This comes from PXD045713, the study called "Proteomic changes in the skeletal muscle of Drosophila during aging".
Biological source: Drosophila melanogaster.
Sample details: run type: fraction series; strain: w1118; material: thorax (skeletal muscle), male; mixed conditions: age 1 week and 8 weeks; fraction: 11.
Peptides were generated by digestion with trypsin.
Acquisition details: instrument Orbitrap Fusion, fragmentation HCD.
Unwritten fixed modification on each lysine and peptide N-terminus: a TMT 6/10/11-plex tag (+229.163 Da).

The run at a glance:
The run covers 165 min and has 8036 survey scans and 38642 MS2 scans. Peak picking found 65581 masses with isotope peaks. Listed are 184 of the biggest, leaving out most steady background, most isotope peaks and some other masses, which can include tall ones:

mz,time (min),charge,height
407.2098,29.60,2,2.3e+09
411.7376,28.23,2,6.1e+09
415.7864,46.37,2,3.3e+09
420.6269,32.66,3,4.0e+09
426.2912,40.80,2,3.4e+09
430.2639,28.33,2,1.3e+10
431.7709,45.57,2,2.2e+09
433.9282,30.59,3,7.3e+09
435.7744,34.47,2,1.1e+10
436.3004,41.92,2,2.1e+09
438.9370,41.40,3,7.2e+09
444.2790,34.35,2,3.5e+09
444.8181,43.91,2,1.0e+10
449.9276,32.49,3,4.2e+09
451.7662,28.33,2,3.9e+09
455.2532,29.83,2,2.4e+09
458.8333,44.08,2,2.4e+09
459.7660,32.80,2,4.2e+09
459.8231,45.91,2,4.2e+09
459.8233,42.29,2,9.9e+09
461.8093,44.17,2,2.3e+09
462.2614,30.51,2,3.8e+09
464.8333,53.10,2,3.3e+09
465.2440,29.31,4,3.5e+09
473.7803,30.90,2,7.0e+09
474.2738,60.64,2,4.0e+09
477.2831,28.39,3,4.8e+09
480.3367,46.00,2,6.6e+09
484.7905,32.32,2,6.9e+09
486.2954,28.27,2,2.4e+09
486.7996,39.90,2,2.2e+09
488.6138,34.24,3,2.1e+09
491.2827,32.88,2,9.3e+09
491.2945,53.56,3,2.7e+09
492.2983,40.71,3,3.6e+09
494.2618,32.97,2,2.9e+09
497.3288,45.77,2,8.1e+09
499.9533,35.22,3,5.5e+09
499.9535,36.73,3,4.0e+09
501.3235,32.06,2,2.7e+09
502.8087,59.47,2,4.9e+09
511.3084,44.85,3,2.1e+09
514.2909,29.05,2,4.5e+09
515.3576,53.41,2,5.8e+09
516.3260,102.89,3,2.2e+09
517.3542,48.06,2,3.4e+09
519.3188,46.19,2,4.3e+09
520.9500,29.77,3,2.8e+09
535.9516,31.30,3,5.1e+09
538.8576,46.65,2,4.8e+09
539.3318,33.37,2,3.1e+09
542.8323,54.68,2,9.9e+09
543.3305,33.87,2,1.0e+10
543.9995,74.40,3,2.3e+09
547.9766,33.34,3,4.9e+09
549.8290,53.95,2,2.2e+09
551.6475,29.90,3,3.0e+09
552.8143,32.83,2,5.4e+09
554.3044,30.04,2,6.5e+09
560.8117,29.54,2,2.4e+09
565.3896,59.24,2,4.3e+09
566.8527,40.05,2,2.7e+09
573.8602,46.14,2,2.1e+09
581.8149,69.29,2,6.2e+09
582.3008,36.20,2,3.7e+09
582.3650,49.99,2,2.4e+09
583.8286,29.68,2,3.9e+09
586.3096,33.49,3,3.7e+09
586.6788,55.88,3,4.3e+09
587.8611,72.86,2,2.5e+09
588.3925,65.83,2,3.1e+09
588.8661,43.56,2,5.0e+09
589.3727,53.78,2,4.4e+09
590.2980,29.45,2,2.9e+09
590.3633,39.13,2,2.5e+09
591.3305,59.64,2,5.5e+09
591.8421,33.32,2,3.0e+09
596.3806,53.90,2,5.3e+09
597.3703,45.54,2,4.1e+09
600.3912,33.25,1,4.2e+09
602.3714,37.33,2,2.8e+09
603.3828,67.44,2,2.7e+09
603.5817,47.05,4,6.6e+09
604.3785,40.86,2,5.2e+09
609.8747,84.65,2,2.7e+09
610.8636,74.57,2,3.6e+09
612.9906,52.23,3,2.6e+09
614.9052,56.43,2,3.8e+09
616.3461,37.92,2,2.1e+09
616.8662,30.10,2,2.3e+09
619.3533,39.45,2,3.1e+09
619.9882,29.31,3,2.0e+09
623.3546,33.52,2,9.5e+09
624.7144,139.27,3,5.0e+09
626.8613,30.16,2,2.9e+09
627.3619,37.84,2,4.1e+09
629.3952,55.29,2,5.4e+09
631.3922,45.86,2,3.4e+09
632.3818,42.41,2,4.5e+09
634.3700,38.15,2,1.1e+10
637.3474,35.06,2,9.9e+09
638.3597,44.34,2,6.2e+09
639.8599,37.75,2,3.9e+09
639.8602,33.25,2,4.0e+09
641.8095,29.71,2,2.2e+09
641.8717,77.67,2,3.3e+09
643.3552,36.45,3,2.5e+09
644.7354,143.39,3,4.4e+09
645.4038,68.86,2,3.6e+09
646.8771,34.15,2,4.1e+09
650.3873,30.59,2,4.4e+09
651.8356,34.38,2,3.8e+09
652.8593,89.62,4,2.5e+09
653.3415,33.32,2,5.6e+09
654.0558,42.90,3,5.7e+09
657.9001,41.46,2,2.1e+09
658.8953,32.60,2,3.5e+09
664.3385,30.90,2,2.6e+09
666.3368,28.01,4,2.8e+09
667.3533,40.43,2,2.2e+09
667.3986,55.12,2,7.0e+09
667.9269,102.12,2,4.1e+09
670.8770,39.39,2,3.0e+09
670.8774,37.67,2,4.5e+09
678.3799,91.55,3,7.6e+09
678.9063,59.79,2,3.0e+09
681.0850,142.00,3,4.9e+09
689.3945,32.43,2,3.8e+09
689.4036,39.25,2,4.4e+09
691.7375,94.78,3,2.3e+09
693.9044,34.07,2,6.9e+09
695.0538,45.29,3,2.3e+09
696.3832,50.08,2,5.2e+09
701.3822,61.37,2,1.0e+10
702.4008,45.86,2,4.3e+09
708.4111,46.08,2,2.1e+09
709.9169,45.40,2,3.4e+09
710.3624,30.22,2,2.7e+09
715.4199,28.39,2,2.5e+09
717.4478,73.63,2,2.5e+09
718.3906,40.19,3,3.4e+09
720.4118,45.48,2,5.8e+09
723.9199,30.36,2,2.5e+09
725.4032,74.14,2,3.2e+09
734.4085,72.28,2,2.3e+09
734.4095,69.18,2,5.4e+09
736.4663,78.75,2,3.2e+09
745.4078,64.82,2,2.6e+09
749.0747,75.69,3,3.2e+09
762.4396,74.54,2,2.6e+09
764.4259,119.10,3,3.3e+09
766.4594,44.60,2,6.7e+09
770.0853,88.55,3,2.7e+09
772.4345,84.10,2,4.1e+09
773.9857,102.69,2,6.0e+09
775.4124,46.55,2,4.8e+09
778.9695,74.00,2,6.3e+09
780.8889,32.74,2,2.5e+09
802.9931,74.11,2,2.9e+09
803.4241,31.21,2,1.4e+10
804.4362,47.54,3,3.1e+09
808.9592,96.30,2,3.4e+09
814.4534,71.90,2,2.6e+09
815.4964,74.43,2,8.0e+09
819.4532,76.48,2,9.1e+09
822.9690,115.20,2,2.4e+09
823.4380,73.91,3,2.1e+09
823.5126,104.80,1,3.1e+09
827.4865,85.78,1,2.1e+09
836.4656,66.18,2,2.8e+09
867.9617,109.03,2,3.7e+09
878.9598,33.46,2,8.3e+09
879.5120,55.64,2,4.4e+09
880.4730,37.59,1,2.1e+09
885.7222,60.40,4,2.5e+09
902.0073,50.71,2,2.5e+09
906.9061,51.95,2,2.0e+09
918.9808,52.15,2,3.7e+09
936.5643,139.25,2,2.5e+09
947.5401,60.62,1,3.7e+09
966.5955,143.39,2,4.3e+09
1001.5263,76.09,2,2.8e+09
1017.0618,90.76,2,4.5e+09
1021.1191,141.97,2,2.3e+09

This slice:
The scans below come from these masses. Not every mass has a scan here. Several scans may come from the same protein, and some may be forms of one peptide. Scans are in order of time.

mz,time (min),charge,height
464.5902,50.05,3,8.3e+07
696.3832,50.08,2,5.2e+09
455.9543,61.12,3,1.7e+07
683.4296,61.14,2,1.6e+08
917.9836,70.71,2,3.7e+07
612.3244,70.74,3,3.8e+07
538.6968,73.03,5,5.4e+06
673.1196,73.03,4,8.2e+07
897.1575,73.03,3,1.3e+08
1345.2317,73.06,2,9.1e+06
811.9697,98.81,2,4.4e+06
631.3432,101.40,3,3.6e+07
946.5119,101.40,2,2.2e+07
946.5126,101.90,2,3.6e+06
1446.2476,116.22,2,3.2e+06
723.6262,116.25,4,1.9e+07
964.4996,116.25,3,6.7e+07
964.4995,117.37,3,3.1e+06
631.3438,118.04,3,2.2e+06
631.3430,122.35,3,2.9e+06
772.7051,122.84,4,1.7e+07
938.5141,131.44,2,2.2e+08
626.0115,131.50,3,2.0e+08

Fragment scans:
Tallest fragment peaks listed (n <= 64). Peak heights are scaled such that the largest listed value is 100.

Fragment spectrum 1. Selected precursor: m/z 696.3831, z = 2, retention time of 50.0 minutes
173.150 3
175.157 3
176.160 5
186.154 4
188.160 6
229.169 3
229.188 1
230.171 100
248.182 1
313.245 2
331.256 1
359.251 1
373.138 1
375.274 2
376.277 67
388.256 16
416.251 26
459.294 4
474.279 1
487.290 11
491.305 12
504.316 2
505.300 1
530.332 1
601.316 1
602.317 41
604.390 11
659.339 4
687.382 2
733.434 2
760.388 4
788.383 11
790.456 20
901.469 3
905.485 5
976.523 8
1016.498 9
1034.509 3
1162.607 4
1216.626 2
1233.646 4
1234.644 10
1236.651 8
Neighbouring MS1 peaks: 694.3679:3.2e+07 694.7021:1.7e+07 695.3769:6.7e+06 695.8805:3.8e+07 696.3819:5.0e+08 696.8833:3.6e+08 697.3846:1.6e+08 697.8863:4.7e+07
Peak assignments:
mz,ion
376.277,y1 +K
491.305,y2 +D
604.390,y3 +I
733.434,y4 +E
790.456,y5 +G
905.485,y6 +D
976.523,y7 +A
416.251,b1 +W
487.290,b2 +A
602.317,b3 +D
659.339,b4 +G
788.383,b5 +E
901.469,b6 +I
1016.498,b7 +D
359.251,y1-NH3
474.279,y2-NH3
388.256,a1
459.294,a2
760.388,a5
687.382,prec-H2O^2
373.138,ADGE internal
230.171,intact tag
Best candidate: WADGEIDK
Probability: 99%
From: ATP synthase subunit b, mitochondrial (ATPsynB, Q94516)

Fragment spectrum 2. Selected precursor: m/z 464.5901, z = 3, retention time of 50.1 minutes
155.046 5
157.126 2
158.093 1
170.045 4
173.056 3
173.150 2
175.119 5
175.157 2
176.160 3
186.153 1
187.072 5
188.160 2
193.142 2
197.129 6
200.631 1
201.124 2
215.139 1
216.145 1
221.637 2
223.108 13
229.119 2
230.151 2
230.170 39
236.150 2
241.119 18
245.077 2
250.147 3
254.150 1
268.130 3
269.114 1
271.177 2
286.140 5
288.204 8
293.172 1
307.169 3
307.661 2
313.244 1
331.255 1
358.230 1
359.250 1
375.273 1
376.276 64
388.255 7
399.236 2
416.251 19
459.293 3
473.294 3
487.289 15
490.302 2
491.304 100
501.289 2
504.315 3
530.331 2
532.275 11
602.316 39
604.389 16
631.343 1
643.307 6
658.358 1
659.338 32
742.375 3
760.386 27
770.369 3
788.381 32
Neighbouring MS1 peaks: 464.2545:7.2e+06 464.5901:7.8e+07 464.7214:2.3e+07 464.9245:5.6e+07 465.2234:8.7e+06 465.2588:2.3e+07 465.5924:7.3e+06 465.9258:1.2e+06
Same neutral mass as scan 1, at another charge and at about the same time. Recurring here: scan 1's b1, b2, b3, b4, b5, y1, y2 and y3.
Peak assignments:
mz,ion
376.276,y1 +K
491.304,y2 +D
604.389,y3 +I
416.251,b1 +W
487.289,b2 +A
602.316,b3 +D
659.338,b4 +G
788.381,b5 +E
359.250,y1-NH3
473.294,y2-H2O
770.369,b5-H2O
388.255,a1
459.293,a2
631.343,a4
760.386,a5
173.056,DG internal
187.072,AD internal
201.124,ID-CO internal
229.119,ID internal
230.170,intact tag
Best candidate: WADGEIDK
Probability: 99%
From: ATP synthase subunit b, mitochondrial (ATPsynB, Q94516)

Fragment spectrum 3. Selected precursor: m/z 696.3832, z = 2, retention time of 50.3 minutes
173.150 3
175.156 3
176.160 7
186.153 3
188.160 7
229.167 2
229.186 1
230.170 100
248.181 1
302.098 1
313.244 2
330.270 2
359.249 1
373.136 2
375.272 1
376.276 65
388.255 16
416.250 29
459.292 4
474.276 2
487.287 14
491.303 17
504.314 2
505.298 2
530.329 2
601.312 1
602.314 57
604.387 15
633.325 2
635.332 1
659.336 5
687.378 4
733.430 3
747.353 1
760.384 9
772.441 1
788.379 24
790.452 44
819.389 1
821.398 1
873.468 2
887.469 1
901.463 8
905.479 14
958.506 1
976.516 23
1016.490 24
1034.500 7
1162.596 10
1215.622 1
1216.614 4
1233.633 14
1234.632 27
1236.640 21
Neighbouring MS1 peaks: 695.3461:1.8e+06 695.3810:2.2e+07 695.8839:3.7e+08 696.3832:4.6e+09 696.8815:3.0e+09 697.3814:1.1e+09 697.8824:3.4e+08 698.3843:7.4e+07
Same precursor as scan 1 and at about the same time. Shared peaks include scan 1's b7, y1, y2, y3, y4, y5, y6 and y7.
Peak assignments:
mz,ion
376.276,y1 +K
491.303,y2 +D
604.387,y3 +I
733.430,y4 +E
790.452,y5 +G
905.479,y6 +D
976.516,y7 +A
416.250,b1 +W
487.287,b2 +A
602.314,b3 +D
659.336,b4 +G
788.379,b5 +E
901.463,b6 +I
1016.490,b7 +D
359.249,y1-NH3
474.276,y2-NH3
772.441,y5-H2O
887.469,y6-H2O
958.506,y7-H2O
388.255,a1
459.292,a2
760.384,a5
873.468,a6
687.378,prec-H2O^2
302.098,DGE internal
373.136,ADGE internal
230.170,intact tag
Best candidate: WADGEIDK
Probability: 99%
From: ATP synthase subunit b, mitochondrial (ATPsynB, Q94516)

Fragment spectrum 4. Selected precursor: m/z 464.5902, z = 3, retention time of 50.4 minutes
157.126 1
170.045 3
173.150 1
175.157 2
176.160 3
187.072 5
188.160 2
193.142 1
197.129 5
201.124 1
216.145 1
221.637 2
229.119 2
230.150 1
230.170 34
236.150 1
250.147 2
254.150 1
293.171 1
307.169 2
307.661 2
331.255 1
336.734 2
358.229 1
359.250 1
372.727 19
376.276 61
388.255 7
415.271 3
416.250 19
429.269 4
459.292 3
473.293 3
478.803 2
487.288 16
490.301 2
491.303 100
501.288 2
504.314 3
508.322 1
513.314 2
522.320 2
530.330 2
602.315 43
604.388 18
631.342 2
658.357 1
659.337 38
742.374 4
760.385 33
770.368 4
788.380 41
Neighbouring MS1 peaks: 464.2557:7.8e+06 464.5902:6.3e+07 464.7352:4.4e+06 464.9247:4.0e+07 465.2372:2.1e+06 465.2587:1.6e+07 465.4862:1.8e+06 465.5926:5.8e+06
The same precursor as scan 2 and at about the same time. Recurring here: that scan's b1, b2, b3, b4, b5, y1, y2 and y3.
Peak assignments:
mz,ion
376.276,y1 +K
491.303,y2 +D
604.388,y3 +I
416.250,b1 +W
487.288,b2 +A
602.315,b3 +D
659.337,b4 +G
788.380,b5 +E
359.250,y1-NH3
473.293,y2-H2O
770.368,b5-H2O
388.255,a1
459.292,a2
631.342,a4
760.385,a5
187.072,AD internal
201.124,ID-CO internal
229.119,ID internal
230.170,intact tag
Best candidate: WADGEIDK
Probability: 99%
From: ATP synthase subunit b, mitochondrial (ATPsynB, Q94516)

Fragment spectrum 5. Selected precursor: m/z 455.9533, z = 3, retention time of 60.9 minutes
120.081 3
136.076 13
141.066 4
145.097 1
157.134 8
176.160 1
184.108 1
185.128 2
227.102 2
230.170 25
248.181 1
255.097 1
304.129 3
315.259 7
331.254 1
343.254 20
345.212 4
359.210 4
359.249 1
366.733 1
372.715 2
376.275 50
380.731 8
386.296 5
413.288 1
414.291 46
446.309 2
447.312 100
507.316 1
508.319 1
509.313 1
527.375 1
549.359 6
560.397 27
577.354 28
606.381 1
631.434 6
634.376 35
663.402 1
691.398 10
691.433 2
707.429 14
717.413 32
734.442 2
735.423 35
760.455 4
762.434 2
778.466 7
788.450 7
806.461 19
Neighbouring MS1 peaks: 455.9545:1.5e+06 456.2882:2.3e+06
Peak assignments:
mz,ion
376.275,y1 +K
447.312,y2 +A
560.397,y3 +L
631.434,y4 +A
343.254,b1 +L
414.291,b2 +A
577.354,b3 +Y
634.376,b4 +G
735.423,b5 +T
806.461,b6 +A
359.249,y1-NH3
717.413,b5-H2O
788.450,b6-H2O
315.259,a1
386.296,a2
549.359,a3
606.381,a4
707.429,a5
778.466,a6
157.134,AL-CO internal
185.128,AL internal
136.076,immonium Y
230.170,intact tag
Best candidate: LAYGTALAK
Probability: 99%
From: transketolase (Tkt, Q9VHN7)

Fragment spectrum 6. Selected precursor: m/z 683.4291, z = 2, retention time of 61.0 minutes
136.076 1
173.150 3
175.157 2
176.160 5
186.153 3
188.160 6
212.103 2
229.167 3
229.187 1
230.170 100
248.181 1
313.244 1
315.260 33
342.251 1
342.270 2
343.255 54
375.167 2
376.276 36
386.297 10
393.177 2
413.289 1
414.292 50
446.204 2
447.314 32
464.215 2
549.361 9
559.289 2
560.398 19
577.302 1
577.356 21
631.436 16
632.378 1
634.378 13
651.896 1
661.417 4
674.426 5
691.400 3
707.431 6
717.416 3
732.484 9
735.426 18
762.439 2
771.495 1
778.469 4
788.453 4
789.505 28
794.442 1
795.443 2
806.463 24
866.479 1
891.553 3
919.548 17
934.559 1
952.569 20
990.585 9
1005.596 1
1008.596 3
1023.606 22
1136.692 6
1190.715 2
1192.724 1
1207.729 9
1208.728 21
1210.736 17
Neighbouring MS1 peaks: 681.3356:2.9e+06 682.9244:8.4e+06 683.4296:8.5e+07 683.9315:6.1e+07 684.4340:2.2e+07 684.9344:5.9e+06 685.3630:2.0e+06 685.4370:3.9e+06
Same neutral mass as scan 5, in a different charge state and at about the same time. Recurring here: scan 5's b3, b4, b5, b6, y1, y2, y3 and y4.
Peak assignments:
mz,ion
376.276,y1 +K
447.314,y2 +A
560.398,y3 +L
631.436,y4 +A
732.484,y5 +T
789.505,y6 +G
952.569,y7 +Y
1023.606,y8 +A
343.255,b1 +L
414.292,b2 +A
577.356,b3 +Y
634.378,b4 +G
735.426,b5 +T
806.463,b6 +A
919.548,b7 +L
990.585,b8 +A
771.495,y6-H2O
934.559,y7-H2O
1005.596,y8-H2O
717.416,b5-H2O
788.453,b6-H2O
315.260,a1
386.297,a2
549.361,a3
707.431,a5
778.469,a6
891.553,a7
674.426,prec-H2O^2
393.177,AYGT internal
136.076,immonium Y
230.170,intact tag
Best candidate: LAYGTALAK
Probability: 99%
From: transketolase (Tkt, Q9VHN7)

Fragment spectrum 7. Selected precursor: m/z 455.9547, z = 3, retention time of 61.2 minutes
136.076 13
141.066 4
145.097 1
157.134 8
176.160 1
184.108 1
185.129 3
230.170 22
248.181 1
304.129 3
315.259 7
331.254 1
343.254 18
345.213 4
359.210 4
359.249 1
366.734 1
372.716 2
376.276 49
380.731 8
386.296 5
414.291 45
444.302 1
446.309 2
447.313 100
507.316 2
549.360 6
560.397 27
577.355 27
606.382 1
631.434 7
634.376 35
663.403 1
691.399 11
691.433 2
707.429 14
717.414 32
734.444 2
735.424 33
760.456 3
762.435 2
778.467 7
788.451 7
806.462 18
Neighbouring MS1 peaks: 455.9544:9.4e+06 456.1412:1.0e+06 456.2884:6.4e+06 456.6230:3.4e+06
Same neutral mass as scan 6, at another charge and at about the same time. The peaks in common include scan 6's b3, b4, b5, b6, y1, y2, y3 and y4.
Peak assignments:
mz,ion
376.276,y1 +K
447.313,y2 +A
560.397,y3 +L
631.434,y4 +A
343.254,b1 +L
414.291,b2 +A
577.355,b3 +Y
634.376,b4 +G
735.424,b5 +T
806.462,b6 +A
359.249,y1-NH3
717.414,b5-H2O
788.451,b6-H2O
315.259,a1
386.296,a2
549.360,a3
606.382,a4
707.429,a5
778.467,a6
157.134,AL-CO internal
185.129,AL internal
136.076,immonium Y
230.170,intact tag
Best candidate: LAYGTALAK
Probability: 99%
From: transketolase (Tkt, Q9VHN7)

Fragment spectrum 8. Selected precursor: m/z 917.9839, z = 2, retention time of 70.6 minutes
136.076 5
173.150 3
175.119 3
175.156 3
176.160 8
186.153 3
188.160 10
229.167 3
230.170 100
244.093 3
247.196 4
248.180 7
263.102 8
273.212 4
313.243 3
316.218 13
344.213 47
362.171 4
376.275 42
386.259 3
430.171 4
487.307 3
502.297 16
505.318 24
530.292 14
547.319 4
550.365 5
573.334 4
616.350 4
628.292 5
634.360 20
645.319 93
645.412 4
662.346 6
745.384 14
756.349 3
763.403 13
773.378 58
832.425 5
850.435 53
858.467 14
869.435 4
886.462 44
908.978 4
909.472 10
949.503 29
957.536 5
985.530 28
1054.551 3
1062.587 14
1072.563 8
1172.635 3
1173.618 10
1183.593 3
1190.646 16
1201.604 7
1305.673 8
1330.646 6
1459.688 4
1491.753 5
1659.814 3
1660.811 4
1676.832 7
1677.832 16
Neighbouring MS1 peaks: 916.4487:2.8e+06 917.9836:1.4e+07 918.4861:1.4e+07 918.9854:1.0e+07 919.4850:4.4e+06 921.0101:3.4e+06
Peak assignments:
mz,ion
376.275,y1 +K
505.318,y2 +E
634.360,y3 +E
763.403,y4 +E
850.435,y5 +S
949.503,y6 +V
1062.587,y7 +L
1190.646,y8 +Q
1305.673,y9 +D
1491.753,y10 +W
344.213,b1 +N
530.292,b2 +W
645.319,b3 +D
773.378,b4 +Q
886.462,b5 +L
985.530,b6 +V
1072.563,b7 +S
1201.604,b8 +E
1330.646,b9 +E
1459.688,b10 +E
487.307,y2-H2O
616.350,y3-H2O
832.425,y5-H2O
1172.635,y8-H2O
1173.618,y8-NH3
628.292,b3-NH3
756.349,b4-NH3
869.435,b5-NH3
1054.551,b7-H2O
1183.593,b8-H2O
316.218,a1
502.297,a2
745.384,a4
858.467,a5
957.536,a6
908.978,prec-H2O^2
909.472,prec-NH3^2
244.093,DQ internal
430.171,WDQ internal
230.170,intact tag
Best candidate: NWDQLVSEEEK
Probability: 99%
From: RH27607p (Sgt1, Q8SY87)

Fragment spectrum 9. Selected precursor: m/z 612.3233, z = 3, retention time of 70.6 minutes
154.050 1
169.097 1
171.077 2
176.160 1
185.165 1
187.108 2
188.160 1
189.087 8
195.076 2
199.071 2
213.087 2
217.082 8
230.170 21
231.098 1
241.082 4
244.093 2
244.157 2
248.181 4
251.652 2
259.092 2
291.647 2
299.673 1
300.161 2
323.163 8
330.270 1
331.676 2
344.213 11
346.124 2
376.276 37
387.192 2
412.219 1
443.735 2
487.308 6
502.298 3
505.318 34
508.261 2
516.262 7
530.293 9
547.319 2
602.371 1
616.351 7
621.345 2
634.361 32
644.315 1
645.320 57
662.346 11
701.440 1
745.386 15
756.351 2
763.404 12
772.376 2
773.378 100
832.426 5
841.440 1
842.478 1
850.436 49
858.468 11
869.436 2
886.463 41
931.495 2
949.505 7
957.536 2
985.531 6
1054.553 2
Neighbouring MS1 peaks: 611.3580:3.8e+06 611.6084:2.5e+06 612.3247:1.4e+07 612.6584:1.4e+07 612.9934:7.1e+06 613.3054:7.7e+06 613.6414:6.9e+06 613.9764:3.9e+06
The same neutral mass as scan 8, in a different charge state and at about the same time. Recurring here: scan 8's b5, b6, y1, y2, y3, y4, y5 and y6.
Peak assignments:
mz,ion
376.276,y1 +K
505.318,y2 +E
634.361,y3 +E
763.404,y4 +E
850.436,y5 +S
949.505,y6 +V
344.213,b1 +N
530.293,b2 +W
645.320,b3 +D
773.378,b4 +Q
886.463,b5 +L
985.531,b6 +V
487.308,y2-H2O
244.157,y2-H2O^2
616.351,y3-H2O
832.426,y5-H2O
931.495,y6-H2O
756.351,b4-NH3
869.436,b5-NH3
1054.553,b7-H2O
502.298,a2
745.386,a4
858.468,a5
957.536,a6
169.097,VS-H2O internal
187.108,VS internal
189.087,SE-CO internal
199.071,SE-H2O internal
217.082,SE internal
231.098,EE-CO internal
241.082,EE-H2O internal
244.093,DQ internal
259.092,EE internal
346.124,SEE internal
230.170,intact tag
Best candidate: NWDQLVSEEEK
Probability: 99%
From: RH27607p (Sgt1, Q8SY87)

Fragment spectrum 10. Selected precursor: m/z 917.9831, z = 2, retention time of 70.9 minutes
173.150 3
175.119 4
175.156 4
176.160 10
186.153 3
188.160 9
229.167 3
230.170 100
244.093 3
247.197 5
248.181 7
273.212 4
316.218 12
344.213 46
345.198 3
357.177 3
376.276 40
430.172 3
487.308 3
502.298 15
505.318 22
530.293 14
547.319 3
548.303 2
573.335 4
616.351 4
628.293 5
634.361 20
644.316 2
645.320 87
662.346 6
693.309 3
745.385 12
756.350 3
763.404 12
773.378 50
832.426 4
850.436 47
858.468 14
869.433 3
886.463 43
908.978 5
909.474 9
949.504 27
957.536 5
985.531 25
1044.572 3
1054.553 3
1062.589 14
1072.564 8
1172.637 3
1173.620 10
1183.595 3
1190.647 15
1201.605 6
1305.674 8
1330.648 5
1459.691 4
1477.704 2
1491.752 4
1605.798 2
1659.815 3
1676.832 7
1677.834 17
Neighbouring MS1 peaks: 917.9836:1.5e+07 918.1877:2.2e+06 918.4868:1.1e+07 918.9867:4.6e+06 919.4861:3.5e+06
Same precursor as scan 8 and at about the same time. Shared peaks include scan 8's y3, y4, y5, y6, y7, y8, y9 and y10.
Peak assignments:
mz,ion
376.276,y1 +K
505.318,y2 +E
634.361,y3 +E
763.404,y4 +E
850.436,y5 +S
949.504,y6 +V
1062.589,y7 +L
1190.647,y8 +Q
1305.674,y9 +D
1491.752,y10 +W
344.213,b1 +N
530.293,b2 +W
645.320,b3 +D
773.378,b4 +Q
886.463,b5 +L
985.531,b6 +V
1072.564,b7 +S
1201.605,b8 +E
1330.648,b9 +E
1459.691,b10 +E
487.308,y2-H2O
616.351,y3-H2O
832.426,y5-H2O
1044.572,y7-H2O
1172.637,y8-H2O
1173.620,y8-NH3
628.293,b3-NH3
756.350,b4-NH3
869.433,b5-NH3
1054.553,b7-H2O
1183.595,b8-H2O
316.218,a1
502.298,a2
745.385,a4
858.468,a5
957.536,a6
908.978,prec-H2O^2
909.474,prec-NH3^2
244.093,DQ internal
357.177,DQL internal
430.172,WDQ internal
230.170,intact tag
Best candidate: NWDQLVSEEEK
Probability: 99%
From: RH27607p (Sgt1, Q8SY87)

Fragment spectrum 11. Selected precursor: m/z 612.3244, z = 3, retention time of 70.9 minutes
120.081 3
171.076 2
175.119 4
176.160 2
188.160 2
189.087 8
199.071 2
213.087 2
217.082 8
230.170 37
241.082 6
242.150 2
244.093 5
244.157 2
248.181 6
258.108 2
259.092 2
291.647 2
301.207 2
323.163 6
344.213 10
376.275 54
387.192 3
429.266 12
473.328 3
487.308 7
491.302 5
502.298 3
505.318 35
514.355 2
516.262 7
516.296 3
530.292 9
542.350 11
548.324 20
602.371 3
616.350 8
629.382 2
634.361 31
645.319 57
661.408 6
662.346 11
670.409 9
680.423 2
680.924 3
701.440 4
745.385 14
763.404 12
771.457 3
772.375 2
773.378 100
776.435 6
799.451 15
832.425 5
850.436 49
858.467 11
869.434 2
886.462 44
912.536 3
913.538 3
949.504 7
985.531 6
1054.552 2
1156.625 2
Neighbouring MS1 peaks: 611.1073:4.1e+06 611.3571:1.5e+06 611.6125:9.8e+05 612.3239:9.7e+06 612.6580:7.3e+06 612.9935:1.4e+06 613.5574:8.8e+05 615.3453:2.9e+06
Same neutral mass as scan 10, in a different charge state and at about the same time. Recurring here: scan 10's b5, b6, y1, y2, y3, y4, y5 and y6.
Peak assignments:
mz,ion
376.275,y1 +K
505.318,y2 +E
634.361,y3 +E
763.404,y4 +E
850.436,y5 +S
949.504,y6 +V
344.213,b1 +N
530.292,b2 +W
645.319,b3 +D
773.378,b4 +Q
886.462,b5 +L
985.531,b6 +V
487.308,y2-H2O
244.157,y2-H2O^2
616.350,y3-H2O
832.425,y5-H2O
869.434,b5-NH3
1054.552,b7-H2O
502.298,a2
745.385,a4
858.467,a5
189.087,SE-CO internal
199.071,SE-H2O internal
217.082,SE internal
241.082,EE-H2O internal
242.150,QL internal
244.093,DQ internal
259.092,EE internal
230.170,intact tag
Best candidate: NWDQLVSEEEK
Probability: 99%
From: RH27607p (Sgt1, Q8SY87)

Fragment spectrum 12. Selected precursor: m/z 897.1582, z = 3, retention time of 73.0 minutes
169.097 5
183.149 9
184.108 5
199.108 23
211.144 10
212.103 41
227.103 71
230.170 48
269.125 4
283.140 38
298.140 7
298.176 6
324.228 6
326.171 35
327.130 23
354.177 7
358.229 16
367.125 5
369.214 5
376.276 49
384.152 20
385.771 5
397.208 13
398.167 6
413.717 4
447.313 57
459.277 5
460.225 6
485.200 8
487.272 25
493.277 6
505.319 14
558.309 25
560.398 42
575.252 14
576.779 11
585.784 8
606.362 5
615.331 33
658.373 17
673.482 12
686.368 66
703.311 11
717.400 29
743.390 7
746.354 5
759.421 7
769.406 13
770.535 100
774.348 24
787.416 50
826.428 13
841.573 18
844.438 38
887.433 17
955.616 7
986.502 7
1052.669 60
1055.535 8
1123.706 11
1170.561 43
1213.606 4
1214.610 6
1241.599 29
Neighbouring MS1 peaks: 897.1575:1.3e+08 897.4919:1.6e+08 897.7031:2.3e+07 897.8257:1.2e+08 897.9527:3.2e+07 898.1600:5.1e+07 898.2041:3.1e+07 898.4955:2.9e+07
Peak assignments:
mz,ion
376.276,y1 +K
447.313,y2 +A
560.398,y3 +L
673.482,y4 +L
770.535,y5 +P
385.771,y5^2
841.573,y6 +A
955.616,y7 +N
1052.669,y8 +P
1123.706,y9 +A
358.229,b1 +Q
487.272,b2 +E
558.309,b3 +A
615.331,b4 +G
686.368,b5 +A
787.416,b6 +T
844.438,b7 +G
1055.535,b9 +PN
1170.561,b10 +D
1241.599,b11 +A
769.406,b6-H2O
826.428,b7-H2O
459.277,a2
658.373,a5
759.421,a6
1213.606,a11
169.097,AP internal
183.149,PL-CO internal
184.108,PN-CO internal
199.108,PE-CO internal
211.144,PL internal
212.103,PN internal
227.103,PE internal
269.125,GPN internal
283.140,APN internal
298.140,APE internal
324.228,PLL internal
326.171,PEV internal
327.130,PND internal
354.177,APNA internal
384.152,GPND internal
397.208,APEV internal
398.167,PNDA internal
493.277,PNAPL internal
606.362,PNAPLL internal
230.170,intact tag
1214.610,a11+i
Best candidate: QEAGATGPNDAPEVAPNAPLLAK
Probability: 99%
From: Mitochondrial import inner membrane translocase subunit TIM50-C (ttm50, Q9W4V8)

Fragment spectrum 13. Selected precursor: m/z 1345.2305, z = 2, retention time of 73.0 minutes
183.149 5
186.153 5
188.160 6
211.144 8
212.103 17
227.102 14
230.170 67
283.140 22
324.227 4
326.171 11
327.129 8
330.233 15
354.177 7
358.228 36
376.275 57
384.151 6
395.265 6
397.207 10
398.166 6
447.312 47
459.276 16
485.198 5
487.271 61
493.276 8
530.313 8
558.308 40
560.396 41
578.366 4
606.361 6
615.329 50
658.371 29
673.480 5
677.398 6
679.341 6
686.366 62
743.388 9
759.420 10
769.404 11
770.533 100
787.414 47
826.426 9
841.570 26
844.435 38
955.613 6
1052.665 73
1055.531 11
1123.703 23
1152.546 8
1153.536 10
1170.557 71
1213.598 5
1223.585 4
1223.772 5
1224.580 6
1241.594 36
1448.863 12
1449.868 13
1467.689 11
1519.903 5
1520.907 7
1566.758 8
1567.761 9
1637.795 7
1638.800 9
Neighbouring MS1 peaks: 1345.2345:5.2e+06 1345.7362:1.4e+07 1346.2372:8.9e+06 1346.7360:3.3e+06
The same neutral mass as scan 12, at another charge and at about the same time. The peaks in common include that scan's y2, y3, y4, y5, y6, y7, y8 and y9.
Peak assignments:
mz,ion
376.275,y1 +K
447.312,y2 +A
560.396,y3 +L
673.480,y4 +L
770.533,y5 +P
841.570,y6 +A
955.613,y7 +N
1052.665,y8 +P
1123.703,y9 +A
1448.863,y12 +PEV
1519.903,y13 +A
358.228,b1 +Q
487.271,b2 +E
558.308,b3 +A
615.329,b4 +G
686.366,b5 +A
787.414,b6 +T
844.435,b7 +G
1055.531,b9 +PN
1170.557,b10 +D
1241.594,b11 +A
1467.689,b13 +PE
1566.758,b14 +V
1637.795,b15 +A
769.404,b6-H2O
826.426,b7-H2O
1152.546,b10-H2O
1153.536,b10-NH3
1223.585,b11-H2O
330.233,a1
459.276,a2
530.313,a3
658.371,a5
759.420,a6
1213.598,a11
183.149,PL-CO internal
211.144,PL internal
212.103,PN internal
227.102,PE internal
283.140,APN internal
324.227,PLL internal
326.171,PEV internal
327.129,PND internal
354.177,APNA internal
384.151,GPND internal
395.265,APLL internal
397.207,APEV internal
398.166,PNDA internal
493.276,PNAPL internal
606.361,PNAPLL internal
230.170,intact tag
1224.580,b11-H2O+i
1449.868,y12+i
1520.907,y13+i
1567.761,b14+i
1638.800,b15+i
Best candidate: QEAGATGPNDAPEVAPNAPLLAK
Probability: 99%
From: Mitochondrial import inner membrane translocase subunit TIM50-C (ttm50, Q9W4V8)

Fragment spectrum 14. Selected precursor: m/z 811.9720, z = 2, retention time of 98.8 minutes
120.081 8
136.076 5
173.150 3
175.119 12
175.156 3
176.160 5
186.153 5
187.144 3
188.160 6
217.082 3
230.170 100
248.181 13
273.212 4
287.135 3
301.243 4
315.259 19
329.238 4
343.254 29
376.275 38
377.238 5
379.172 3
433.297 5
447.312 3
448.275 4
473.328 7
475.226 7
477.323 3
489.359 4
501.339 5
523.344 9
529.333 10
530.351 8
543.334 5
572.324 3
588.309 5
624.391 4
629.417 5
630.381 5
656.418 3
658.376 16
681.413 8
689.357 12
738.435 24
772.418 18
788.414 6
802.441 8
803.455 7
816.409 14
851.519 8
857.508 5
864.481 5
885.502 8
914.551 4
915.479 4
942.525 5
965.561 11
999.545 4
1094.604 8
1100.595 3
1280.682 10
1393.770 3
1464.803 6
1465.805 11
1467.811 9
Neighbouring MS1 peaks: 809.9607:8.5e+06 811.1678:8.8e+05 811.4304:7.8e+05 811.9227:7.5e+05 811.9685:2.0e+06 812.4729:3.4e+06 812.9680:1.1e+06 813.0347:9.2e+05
Peak assignments:
mz,ion
376.275,y1 +K
523.344,y2 +F
624.391,y3 +T
681.413,y4 +G
738.435,y5 +G
851.519,y6 +L
965.561,y7 +N
1094.604,y8 +E
1280.682,y9 +W
343.254,b1 +L
529.333,b2 +W
658.376,b3 +E
772.418,b4 +N
885.502,b5 +L
942.525,b6 +G
999.545,b7 +G
1100.595,b8 +T
315.259,a1
501.339,a2
630.381,a3
857.508,a5
803.455,prec-NH3^2
120.081,immonium F
230.170,intact tag
Best candidate: LWENLGGTFK
Probability: 99%
From: Mediator of RNA polymerase II transcription subunit 17 (MED17, Q9VEC1)

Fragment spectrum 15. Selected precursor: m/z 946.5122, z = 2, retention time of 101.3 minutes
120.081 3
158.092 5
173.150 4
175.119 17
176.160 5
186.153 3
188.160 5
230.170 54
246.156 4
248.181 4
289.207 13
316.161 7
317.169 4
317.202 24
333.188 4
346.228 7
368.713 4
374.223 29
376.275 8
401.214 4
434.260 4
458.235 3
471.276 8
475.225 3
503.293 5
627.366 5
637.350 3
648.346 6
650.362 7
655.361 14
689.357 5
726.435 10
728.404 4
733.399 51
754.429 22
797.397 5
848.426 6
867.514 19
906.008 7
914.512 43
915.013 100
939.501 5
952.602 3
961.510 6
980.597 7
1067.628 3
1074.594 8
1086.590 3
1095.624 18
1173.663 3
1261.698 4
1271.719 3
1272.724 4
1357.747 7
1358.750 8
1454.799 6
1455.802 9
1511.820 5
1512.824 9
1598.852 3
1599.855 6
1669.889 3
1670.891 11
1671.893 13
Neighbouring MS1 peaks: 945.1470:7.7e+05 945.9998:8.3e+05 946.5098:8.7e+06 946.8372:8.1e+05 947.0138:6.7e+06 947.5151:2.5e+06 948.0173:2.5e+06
Peak assignments:
mz,ion
175.119,y1 +R
246.156,y2 +A
333.188,y3 +S
503.293,y5 +GI
650.362,y6 +F
797.397,y7 +M(ox)
317.202,b1 +S
374.223,b2 +G
471.276,b3 +P
655.361,b5 +PS
754.429,b6 +V
867.514,b7 +L
980.597,b8 +I
1095.624,b9 +D
158.092,y1-NH3
316.161,y3-NH3
733.399,y7-CH4SO
848.426,y8-CH4SO
961.510,y9-CH4SO
1074.594,y10-CH4SO
1173.663,y11-CH4SO
1357.747,y13-CH4SO
1454.799,y14-CH4SO
1511.820,y15-CH4SO
637.350,b5-H2O
289.207,a1
346.228,a2
627.366,a5
726.435,a6
952.602,a8
1067.628,a9
914.512,prec-CH4SO^2
120.081,immonium F
230.170,intact tag
1358.750,y13-CH4SO+i
1455.802,y14-CH4SO+i
1512.824,y15-CH4SO+i
Best candidate: SGPPSVLIDM(ox)FGISAR
Probability: 99%
From: transketolase (Tkt, Q9VHN7)

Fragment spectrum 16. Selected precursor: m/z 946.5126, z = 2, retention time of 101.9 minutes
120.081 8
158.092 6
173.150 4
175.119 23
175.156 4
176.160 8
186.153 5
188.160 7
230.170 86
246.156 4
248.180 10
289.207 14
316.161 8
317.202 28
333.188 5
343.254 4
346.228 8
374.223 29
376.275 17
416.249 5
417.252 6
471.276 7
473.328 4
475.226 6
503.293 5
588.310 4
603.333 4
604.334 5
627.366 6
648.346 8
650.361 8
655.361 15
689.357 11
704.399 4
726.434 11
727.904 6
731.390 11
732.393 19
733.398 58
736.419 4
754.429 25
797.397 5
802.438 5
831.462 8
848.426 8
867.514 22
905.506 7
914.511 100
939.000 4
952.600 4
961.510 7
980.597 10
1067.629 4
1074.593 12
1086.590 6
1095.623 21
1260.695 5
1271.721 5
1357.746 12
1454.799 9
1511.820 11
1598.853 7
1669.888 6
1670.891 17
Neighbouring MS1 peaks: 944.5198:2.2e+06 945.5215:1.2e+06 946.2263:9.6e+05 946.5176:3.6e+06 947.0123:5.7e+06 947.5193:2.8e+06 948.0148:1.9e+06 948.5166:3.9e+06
The same precursor as scan 15. The peaks in common include scan 15's b8, b9, y1, y2, y3, y5, y6 and y7.
Peak assignments:
mz,ion
175.119,y1 +R
246.156,y2 +A
333.188,y3 +S
503.293,y5 +GI
650.361,y6 +F
797.397,y7 +M(ox)
317.202,b1 +S
374.223,b2 +G
471.276,b3 +P
655.361,b5 +PS
754.429,b6 +V
867.514,b7 +L
980.597,b8 +I
1095.623,b9 +D
158.092,y1-NH3
316.161,y3-NH3
733.398,y7-CH4SO
848.426,y8-CH4SO
961.510,y9-CH4SO
1074.593,y10-CH4SO
1260.695,y12-CH4SO
1357.746,y13-CH4SO
1454.799,y14-CH4SO
1511.820,y15-CH4SO
736.419,b6-H2O
289.207,a1
346.228,a2
627.366,a5
726.434,a6
952.600,a8
1067.629,a9
914.511,prec-CH4SO^2
120.081,immonium F
230.170,intact tag
Best candidate: SGPPSVLIDM(ox)FGISAR
Probability: 99%
From: transketolase (Tkt, Q9VHN7)

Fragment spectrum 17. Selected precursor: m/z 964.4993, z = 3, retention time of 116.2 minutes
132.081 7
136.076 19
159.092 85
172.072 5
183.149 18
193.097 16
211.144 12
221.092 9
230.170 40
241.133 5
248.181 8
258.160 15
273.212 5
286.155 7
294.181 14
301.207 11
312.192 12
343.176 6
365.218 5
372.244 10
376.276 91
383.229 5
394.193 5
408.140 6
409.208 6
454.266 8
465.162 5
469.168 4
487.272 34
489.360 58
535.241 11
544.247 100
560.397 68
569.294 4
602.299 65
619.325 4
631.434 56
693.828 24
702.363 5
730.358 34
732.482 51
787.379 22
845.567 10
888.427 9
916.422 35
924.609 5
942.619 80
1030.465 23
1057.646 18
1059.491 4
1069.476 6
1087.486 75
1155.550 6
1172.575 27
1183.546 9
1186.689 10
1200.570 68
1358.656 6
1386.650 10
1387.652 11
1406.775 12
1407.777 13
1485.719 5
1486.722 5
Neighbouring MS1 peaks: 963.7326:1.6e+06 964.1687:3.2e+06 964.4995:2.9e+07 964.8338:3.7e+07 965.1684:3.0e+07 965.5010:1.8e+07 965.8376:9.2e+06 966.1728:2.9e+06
Peak assignments:
mz,ion
376.276,y1 +K
489.360,y2 +I
560.397,y3 +A
631.434,y4 +A
732.482,y5 +T
845.567,y6 +L
942.619,y7 +P
1057.646,y8 +D
1186.689,y9 +E
1406.775,y11 +GY
301.207,b1 +A
372.244,b2 +A
487.272,b3 +D
602.299,b4 +D
730.358,b5 +Q
787.379,b6 +G
916.422,b7 +E
1030.465,b8 +N
1087.486,b9 +G
1200.570,b10 +L
1386.650,b11 +W
1485.719,b12 +V
924.609,y7-H2O
1069.476,b9-H2O
1183.546,b10-NH3
273.212,a1
702.363,a5
888.427,a7
1059.491,a9
1172.575,a10
1358.656,a11
172.072,NG internal
183.149,PL-CO internal
193.097,GY-CO internal
211.144,PL internal
221.092,GY internal
258.160,WV-CO internal
286.155,WV internal
294.181,PLT-H2O internal
312.192,PLT internal
343.176,WVG internal
383.229,PLTA internal
408.140,YED internal
454.266,PLTAA internal
465.162,GYED internal
136.076,immonium Y
159.092,immonium W
230.170,intact tag
1387.652,b11+i
1407.777,y11+i
1486.722,b12+i
Best candidate: AADDQGENGLWVGYEDPLTAAIK
Probability: 99%
From: Chitinase-like protein Idgf5 (Idgf5, Q8T0R7)

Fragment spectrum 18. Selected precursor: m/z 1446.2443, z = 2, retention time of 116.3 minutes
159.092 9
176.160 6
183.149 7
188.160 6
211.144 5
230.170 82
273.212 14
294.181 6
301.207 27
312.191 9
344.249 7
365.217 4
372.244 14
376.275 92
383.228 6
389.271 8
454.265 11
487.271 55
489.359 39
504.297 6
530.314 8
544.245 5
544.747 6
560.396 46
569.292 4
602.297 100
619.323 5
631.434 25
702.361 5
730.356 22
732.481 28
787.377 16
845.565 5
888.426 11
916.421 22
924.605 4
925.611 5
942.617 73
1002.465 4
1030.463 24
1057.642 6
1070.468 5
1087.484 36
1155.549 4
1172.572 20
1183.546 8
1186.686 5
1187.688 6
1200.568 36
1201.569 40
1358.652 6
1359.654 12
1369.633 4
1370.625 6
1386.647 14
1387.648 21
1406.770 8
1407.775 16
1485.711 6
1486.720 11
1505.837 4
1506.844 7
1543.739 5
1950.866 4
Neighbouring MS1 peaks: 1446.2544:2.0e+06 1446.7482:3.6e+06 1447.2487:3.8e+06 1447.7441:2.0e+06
The same neutral mass as scan 17, in a different charge state and at about the same time. Recurring here: scan 17's y3, y4, y5, y6, y7, y8, y9 and y11.
Peak assignments:
mz,ion
376.275,y1 +K
489.359,y2 +I
560.396,y3 +A
631.434,y4 +A
732.481,y5 +T
845.565,y6 +L
942.617,y7 +P
1057.642,y8 +D
1186.686,y9 +E
1406.770,y11 +GY
1505.837,y12 +V
301.207,b1 +A
372.244,b2 +A
487.271,b3 +D
602.297,b4 +D
730.356,b5 +Q
787.377,b6 +G
916.421,b7 +E
1030.463,b8 +N
1087.484,b9 +G
1200.568,b10 +L
1386.647,b11 +W
1485.711,b12 +V
924.605,y7-H2O
1183.546,b10-NH3
273.212,a1
344.249,a2
702.361,a5
888.426,a7
1002.465,a8
1172.572,a10
1358.652,a11
183.149,PL-CO internal
211.144,PL internal
294.181,PLT-H2O internal
312.191,PLT internal
383.228,PLTA internal
454.265,PLTAA internal
159.092,immonium W
230.170,intact tag
1187.688,y9+i
1201.569,b10+i
1387.648,b11+i
1486.720,b12+i
1506.844,y12+i
Best candidate: AADDQGENGLWVGYEDPLTAAIK
Probability: 99%
From: Chitinase-like protein Idgf5 (Idgf5, Q8T0R7)

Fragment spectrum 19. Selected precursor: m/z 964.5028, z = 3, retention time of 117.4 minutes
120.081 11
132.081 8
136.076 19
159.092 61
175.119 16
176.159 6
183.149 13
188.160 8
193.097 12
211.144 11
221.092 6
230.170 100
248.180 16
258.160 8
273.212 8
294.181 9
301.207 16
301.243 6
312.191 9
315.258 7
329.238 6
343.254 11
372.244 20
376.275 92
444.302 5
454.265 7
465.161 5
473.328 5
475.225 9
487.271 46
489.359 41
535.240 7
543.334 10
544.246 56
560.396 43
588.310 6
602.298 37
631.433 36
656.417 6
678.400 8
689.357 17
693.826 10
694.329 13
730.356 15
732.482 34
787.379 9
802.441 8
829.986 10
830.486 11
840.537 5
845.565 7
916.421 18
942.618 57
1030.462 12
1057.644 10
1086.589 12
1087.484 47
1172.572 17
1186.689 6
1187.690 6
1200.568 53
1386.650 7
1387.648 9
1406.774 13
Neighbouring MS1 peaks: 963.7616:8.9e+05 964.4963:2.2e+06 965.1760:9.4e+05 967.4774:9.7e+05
The same precursor as scan 17. Recurring here: scan 17's y3, y4, y5, y6, y7, y8, y9 and y11.
Peak assignments:
mz,ion
376.275,y1 +K
489.359,y2 +I
560.396,y3 +A
631.433,y4 +A
732.482,y5 +T
845.565,y6 +L
942.618,y7 +P
1057.644,y8 +D
1186.689,y9 +E
1406.774,y11 +GY
301.207,b1 +A
372.244,b2 +A
487.271,b3 +D
602.298,b4 +D
730.356,b5 +Q
787.379,b6 +G
916.421,b7 +E
1030.462,b8 +N
1087.484,b9 +G
1200.568,b10 +L
1386.650,b11 +W
273.212,a1
1172.572,a10
183.149,PL-CO internal
193.097,GY-CO internal
211.144,PL internal
221.092,GY internal
294.181,PLT-H2O internal
312.191,PLT internal
454.265,PLTAA internal
465.161,GYED internal
136.076,immonium Y
159.092,immonium W
230.170,intact tag
1187.690,y9+i
1387.648,b11+i
Best candidate: AADDQGENGLWVGYEDPLTAAIK
Probability: 99%
From: Chitinase-like protein Idgf5 (Idgf5, Q8T0R7)

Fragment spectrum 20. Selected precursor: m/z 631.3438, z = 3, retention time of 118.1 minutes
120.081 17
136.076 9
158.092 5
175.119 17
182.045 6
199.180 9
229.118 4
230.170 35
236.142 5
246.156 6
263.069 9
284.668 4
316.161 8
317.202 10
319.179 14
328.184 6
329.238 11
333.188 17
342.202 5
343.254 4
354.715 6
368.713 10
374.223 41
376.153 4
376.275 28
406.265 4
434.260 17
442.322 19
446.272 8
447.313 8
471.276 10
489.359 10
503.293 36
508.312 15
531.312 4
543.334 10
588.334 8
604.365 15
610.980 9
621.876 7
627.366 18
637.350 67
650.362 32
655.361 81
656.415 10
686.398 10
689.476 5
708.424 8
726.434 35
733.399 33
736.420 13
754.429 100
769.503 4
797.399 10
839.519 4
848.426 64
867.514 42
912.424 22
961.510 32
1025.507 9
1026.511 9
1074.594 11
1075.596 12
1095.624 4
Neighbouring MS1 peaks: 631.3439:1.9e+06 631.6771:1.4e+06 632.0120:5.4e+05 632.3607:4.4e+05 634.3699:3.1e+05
Same neutral mass as scan 15, in a different charge state, but 17 min later. Recurring here: that scan's b7, b9, y1, y2, y3, y5, y6 and y7.
Peak assignments:
mz,ion
175.119,y1 +R
246.156,y2 +A
333.188,y3 +S
446.272,y4 +I
503.293,y5 +G
650.362,y6 +F
797.399,y7 +M(ox)
912.424,y8 +D
1025.507,y9 +I
317.202,b1 +S
374.223,b2 +G
471.276,b3 +P
655.361,b5 +PS
754.429,b6 +V
867.514,b7 +L
1095.624,b9 +ID
158.092,y1-NH3
316.161,y3-NH3
733.399,y7-CH4SO
848.426,y8-CH4SO
961.510,y9-CH4SO
1074.594,y10-CH4SO
637.350,b5-H2O
736.420,b6-H2O
627.366,a5
726.434,a6
839.519,a7
229.118,ID internal
263.069,DM(ox) internal
342.202,LID internal
376.153,IDM(ox) internal
120.081,immonium F
230.170,intact tag
1026.511,y9+i
1075.596,y10-CH4SO+i
Best candidate: SGPPSVLIDM(ox)FGISAR
Probability: 99%
From: transketolase (Tkt, Q9VHN7)

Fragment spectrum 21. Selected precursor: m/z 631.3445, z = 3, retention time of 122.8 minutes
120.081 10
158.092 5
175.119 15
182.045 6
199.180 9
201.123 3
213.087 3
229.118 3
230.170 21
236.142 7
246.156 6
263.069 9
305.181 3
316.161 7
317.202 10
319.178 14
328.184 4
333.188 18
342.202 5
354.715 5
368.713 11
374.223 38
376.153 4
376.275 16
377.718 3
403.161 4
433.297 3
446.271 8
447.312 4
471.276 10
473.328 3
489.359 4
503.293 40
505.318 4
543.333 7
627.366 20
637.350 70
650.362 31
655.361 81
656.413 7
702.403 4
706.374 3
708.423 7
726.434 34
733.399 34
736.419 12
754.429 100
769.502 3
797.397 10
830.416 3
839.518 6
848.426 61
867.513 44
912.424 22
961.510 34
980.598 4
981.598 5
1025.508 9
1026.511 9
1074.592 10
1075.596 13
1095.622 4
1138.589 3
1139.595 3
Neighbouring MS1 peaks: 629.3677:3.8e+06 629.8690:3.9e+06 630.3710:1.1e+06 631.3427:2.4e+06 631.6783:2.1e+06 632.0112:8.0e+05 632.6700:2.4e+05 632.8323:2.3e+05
The same neutral mass as scan 16, at another charge, but 21 min later. The peaks in common include scan 16's b8, b9, y1, y2, y3, y5, y6 and y7.
Peak assignments:
mz,ion
175.119,y1 +R
246.156,y2 +A
333.188,y3 +S
446.271,y4 +I
503.293,y5 +G
650.362,y6 +F
797.397,y7 +M(ox)
912.424,y8 +D
1025.508,y9 +I
1138.589,y10 +L
317.202,b1 +S
374.223,b2 +G
471.276,b3 +P
655.361,b5 +PS
754.429,b6 +V
867.513,b7 +L
980.598,b8 +I
1095.622,b9 +D
158.092,y1-NH3
316.161,y3-NH3
733.399,y7-CH4SO
848.426,y8-CH4SO
961.510,y9-CH4SO
1074.592,y10-CH4SO
637.350,b5-H2O
736.419,b6-H2O
627.366,a5
726.434,a6
839.518,a7
201.123,IS internal
229.118,ID internal
263.069,DM(ox) internal
342.202,LID internal
376.153,IDM(ox) internal
120.081,immonium F
230.170,intact tag
1026.511,y9+i
1075.596,y10-CH4SO+i
1139.595,y10+i
Best candidate: SGPPSVLIDM(ox)FGISAR
Probability: 99%
From: transketolase (Tkt, Q9VHN7)

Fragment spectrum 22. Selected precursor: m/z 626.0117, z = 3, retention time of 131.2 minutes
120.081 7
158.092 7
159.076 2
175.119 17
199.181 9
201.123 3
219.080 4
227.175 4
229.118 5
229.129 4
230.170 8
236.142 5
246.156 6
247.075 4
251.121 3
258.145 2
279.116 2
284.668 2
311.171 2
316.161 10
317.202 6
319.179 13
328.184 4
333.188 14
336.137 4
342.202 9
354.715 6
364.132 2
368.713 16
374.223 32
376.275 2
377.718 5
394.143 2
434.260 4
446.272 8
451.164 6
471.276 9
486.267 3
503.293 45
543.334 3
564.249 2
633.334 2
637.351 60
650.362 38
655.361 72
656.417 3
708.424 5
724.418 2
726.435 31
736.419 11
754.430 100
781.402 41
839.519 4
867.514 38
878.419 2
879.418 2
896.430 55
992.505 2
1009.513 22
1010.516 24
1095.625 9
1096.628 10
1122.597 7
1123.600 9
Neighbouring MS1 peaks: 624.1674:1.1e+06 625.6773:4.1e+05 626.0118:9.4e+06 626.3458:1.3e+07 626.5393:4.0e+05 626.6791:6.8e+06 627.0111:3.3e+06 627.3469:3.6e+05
Against scan 20, this peptide measures about 16.00 Da lighter. The peaks in common include scan 20's b7, b9, y1, y2, y3, y4, y5 and y6. Moved by the same mass: scan 20's y7 to 781.402, y8 to 896.430, y9 to 1009.513.
Peak assignments:
mz,ion
175.119,y1 +R
246.156,y2 +A
333.188,y3 +S
446.272,y4 +I
503.293,y5 +G
650.362,y6 +F
781.402,y7 +M
896.430,y8 +D
1009.513,y9 +I
1122.597,y10 +L
317.202,b1 +S
374.223,b2 +G
471.276,b3 +P
655.361,b5 +PS
754.430,b6 +V
867.514,b7 +L
1095.625,b9 +ID
158.092,y1-NH3
229.129,y2-NH3
316.161,y3-NH3
486.267,y5-NH3
633.334,y6-NH3
878.419,y8-H2O
637.351,b5-H2O
736.419,b6-H2O
726.435,a6
839.519,a7
159.076,SA internal
199.181,LI-CO internal
201.123,IS internal
219.080,DM-CO internal
227.175,LI internal
229.118,ID internal
247.075,DM internal
251.121,MF-CO internal
258.145,GIS internal
279.116,MF internal
336.137,MFG internal
342.202,LID internal
394.143,DMF internal
451.164,DMFG internal
120.081,immonium F
230.170,intact tag
1010.516,y9+i
1096.628,b9+i
1123.600,y10+i
Best candidate: SGPPSVLIDMFGISAR
Probability: 99%
From: transketolase (Tkt, Q9VHN7)

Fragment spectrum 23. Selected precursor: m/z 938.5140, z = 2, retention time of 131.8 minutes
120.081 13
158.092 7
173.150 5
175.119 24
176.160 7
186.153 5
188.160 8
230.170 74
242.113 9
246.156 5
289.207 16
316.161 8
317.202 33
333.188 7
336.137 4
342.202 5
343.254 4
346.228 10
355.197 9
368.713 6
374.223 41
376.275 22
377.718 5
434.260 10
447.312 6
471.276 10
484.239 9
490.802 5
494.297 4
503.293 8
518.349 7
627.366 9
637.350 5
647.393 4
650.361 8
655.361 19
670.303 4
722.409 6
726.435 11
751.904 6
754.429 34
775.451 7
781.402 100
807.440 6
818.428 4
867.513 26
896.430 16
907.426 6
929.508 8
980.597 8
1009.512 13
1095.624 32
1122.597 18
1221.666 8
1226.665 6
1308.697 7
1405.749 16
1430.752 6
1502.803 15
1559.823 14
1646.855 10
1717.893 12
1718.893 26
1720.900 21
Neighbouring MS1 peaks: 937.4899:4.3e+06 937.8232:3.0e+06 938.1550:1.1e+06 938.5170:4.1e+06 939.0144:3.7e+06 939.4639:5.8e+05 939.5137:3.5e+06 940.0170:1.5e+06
Same neutral mass as scan 22, at another charge. Recurring here: that scan's y2, y3, y5, y6, y7, y8, y9 and y10.
Peak assignments:
mz,ion
175.119,y1 +R
246.156,y2 +A
333.188,y3 +S
503.293,y5 +GI
650.361,y6 +F
781.402,y7 +M
896.430,y8 +D
1009.512,y9 +I
1122.597,y10 +L
1221.666,y11 +V
1308.697,y12 +S
1405.749,y13 +P
1502.803,y14 +P
751.904,y14^2
1559.823,y15 +G
317.202,b1 +S
374.223,b2 +G
471.276,b3 +P
655.361,b5 +PS
754.429,b6 +V
867.513,b7 +L
980.597,b8 +I
1095.624,b9 +D
1226.665,b10 +M
1430.752,b12 +FG
158.092,y1-NH3
316.161,y3-NH3
637.350,b5-H2O
289.207,a1
346.228,a2
627.366,a5
726.435,a6
929.508,prec-H2O^2
336.137,MFG internal
342.202,LID internal
494.297,PPSVL internal
120.081,immonium F
230.170,intact tag
Best candidate: SGPPSVLIDMFGISAR
Probability: 99%
From: transketolase (Tkt, Q9VHN7)

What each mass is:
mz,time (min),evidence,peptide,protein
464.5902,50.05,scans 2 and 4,WADGEIDK,ATPsynB
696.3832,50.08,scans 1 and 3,WADGEIDK,ATPsynB
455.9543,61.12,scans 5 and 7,LAYGTALAK,Tkt
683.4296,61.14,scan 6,LAYGTALAK,Tkt
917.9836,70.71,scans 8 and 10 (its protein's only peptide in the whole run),NWDQLVSEEEK,Sgt1 (rests on one peptide)
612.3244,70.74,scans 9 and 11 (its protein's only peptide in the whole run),NWDQLVSEEEK,Sgt1 (rests on one peptide)
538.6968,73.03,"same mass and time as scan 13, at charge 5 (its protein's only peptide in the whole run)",QEAGATGPNDAPEVAPNAPLLAK,ttm50 (rests on one peptide)
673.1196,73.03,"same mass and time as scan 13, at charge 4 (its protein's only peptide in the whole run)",QEAGATGPNDAPEVAPNAPLLAK,ttm50 (rests on one peptide)
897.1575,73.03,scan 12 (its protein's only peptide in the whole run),QEAGATGPNDAPEVAPNAPLLAK,ttm50 (rests on one peptide)
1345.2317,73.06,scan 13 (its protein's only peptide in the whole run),QEAGATGPNDAPEVAPNAPLLAK,ttm50 (rests on one peptide)
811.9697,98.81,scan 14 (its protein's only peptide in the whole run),LWENLGGTFK,MED17 (rests on one peptide)
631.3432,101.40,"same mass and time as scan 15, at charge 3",SGPPSVLIDM(ox)FGISAR,Tkt
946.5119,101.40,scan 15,SGPPSVLIDM(ox)FGISAR,Tkt
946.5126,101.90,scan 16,SGPPSVLIDM(ox)FGISAR,Tkt
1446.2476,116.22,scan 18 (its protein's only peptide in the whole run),AADDQGENGLWVGYEDPLTAAIK,Idgf5 (rests on one peptide)
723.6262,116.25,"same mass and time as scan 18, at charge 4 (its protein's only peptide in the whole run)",AADDQGENGLWVGYEDPLTAAIK,Idgf5 (rests on one peptide)
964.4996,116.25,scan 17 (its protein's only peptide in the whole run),AADDQGENGLWVGYEDPLTAAIK,Idgf5 (rests on one peptide)
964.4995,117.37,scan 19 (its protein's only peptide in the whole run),AADDQGENGLWVGYEDPLTAAIK,Idgf5 (rests on one peptide)
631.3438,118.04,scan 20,SGPPSVLIDM(ox)FGISAR,Tkt
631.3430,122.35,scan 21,SGPPSVLIDM(ox)FGISAR,Tkt
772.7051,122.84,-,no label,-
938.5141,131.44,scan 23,SGPPSVLIDMFGISAR,Tkt
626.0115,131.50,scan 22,SGPPSVLIDMFGISAR,Tkt

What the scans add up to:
- Scans 5, 6, 7, 15, 16, 20, 21, 22 and 23: 2 peptides of transketolase (Tkt, Q9VHN7). These scans cover residues 323-331 and 599-614 of its 626 residues.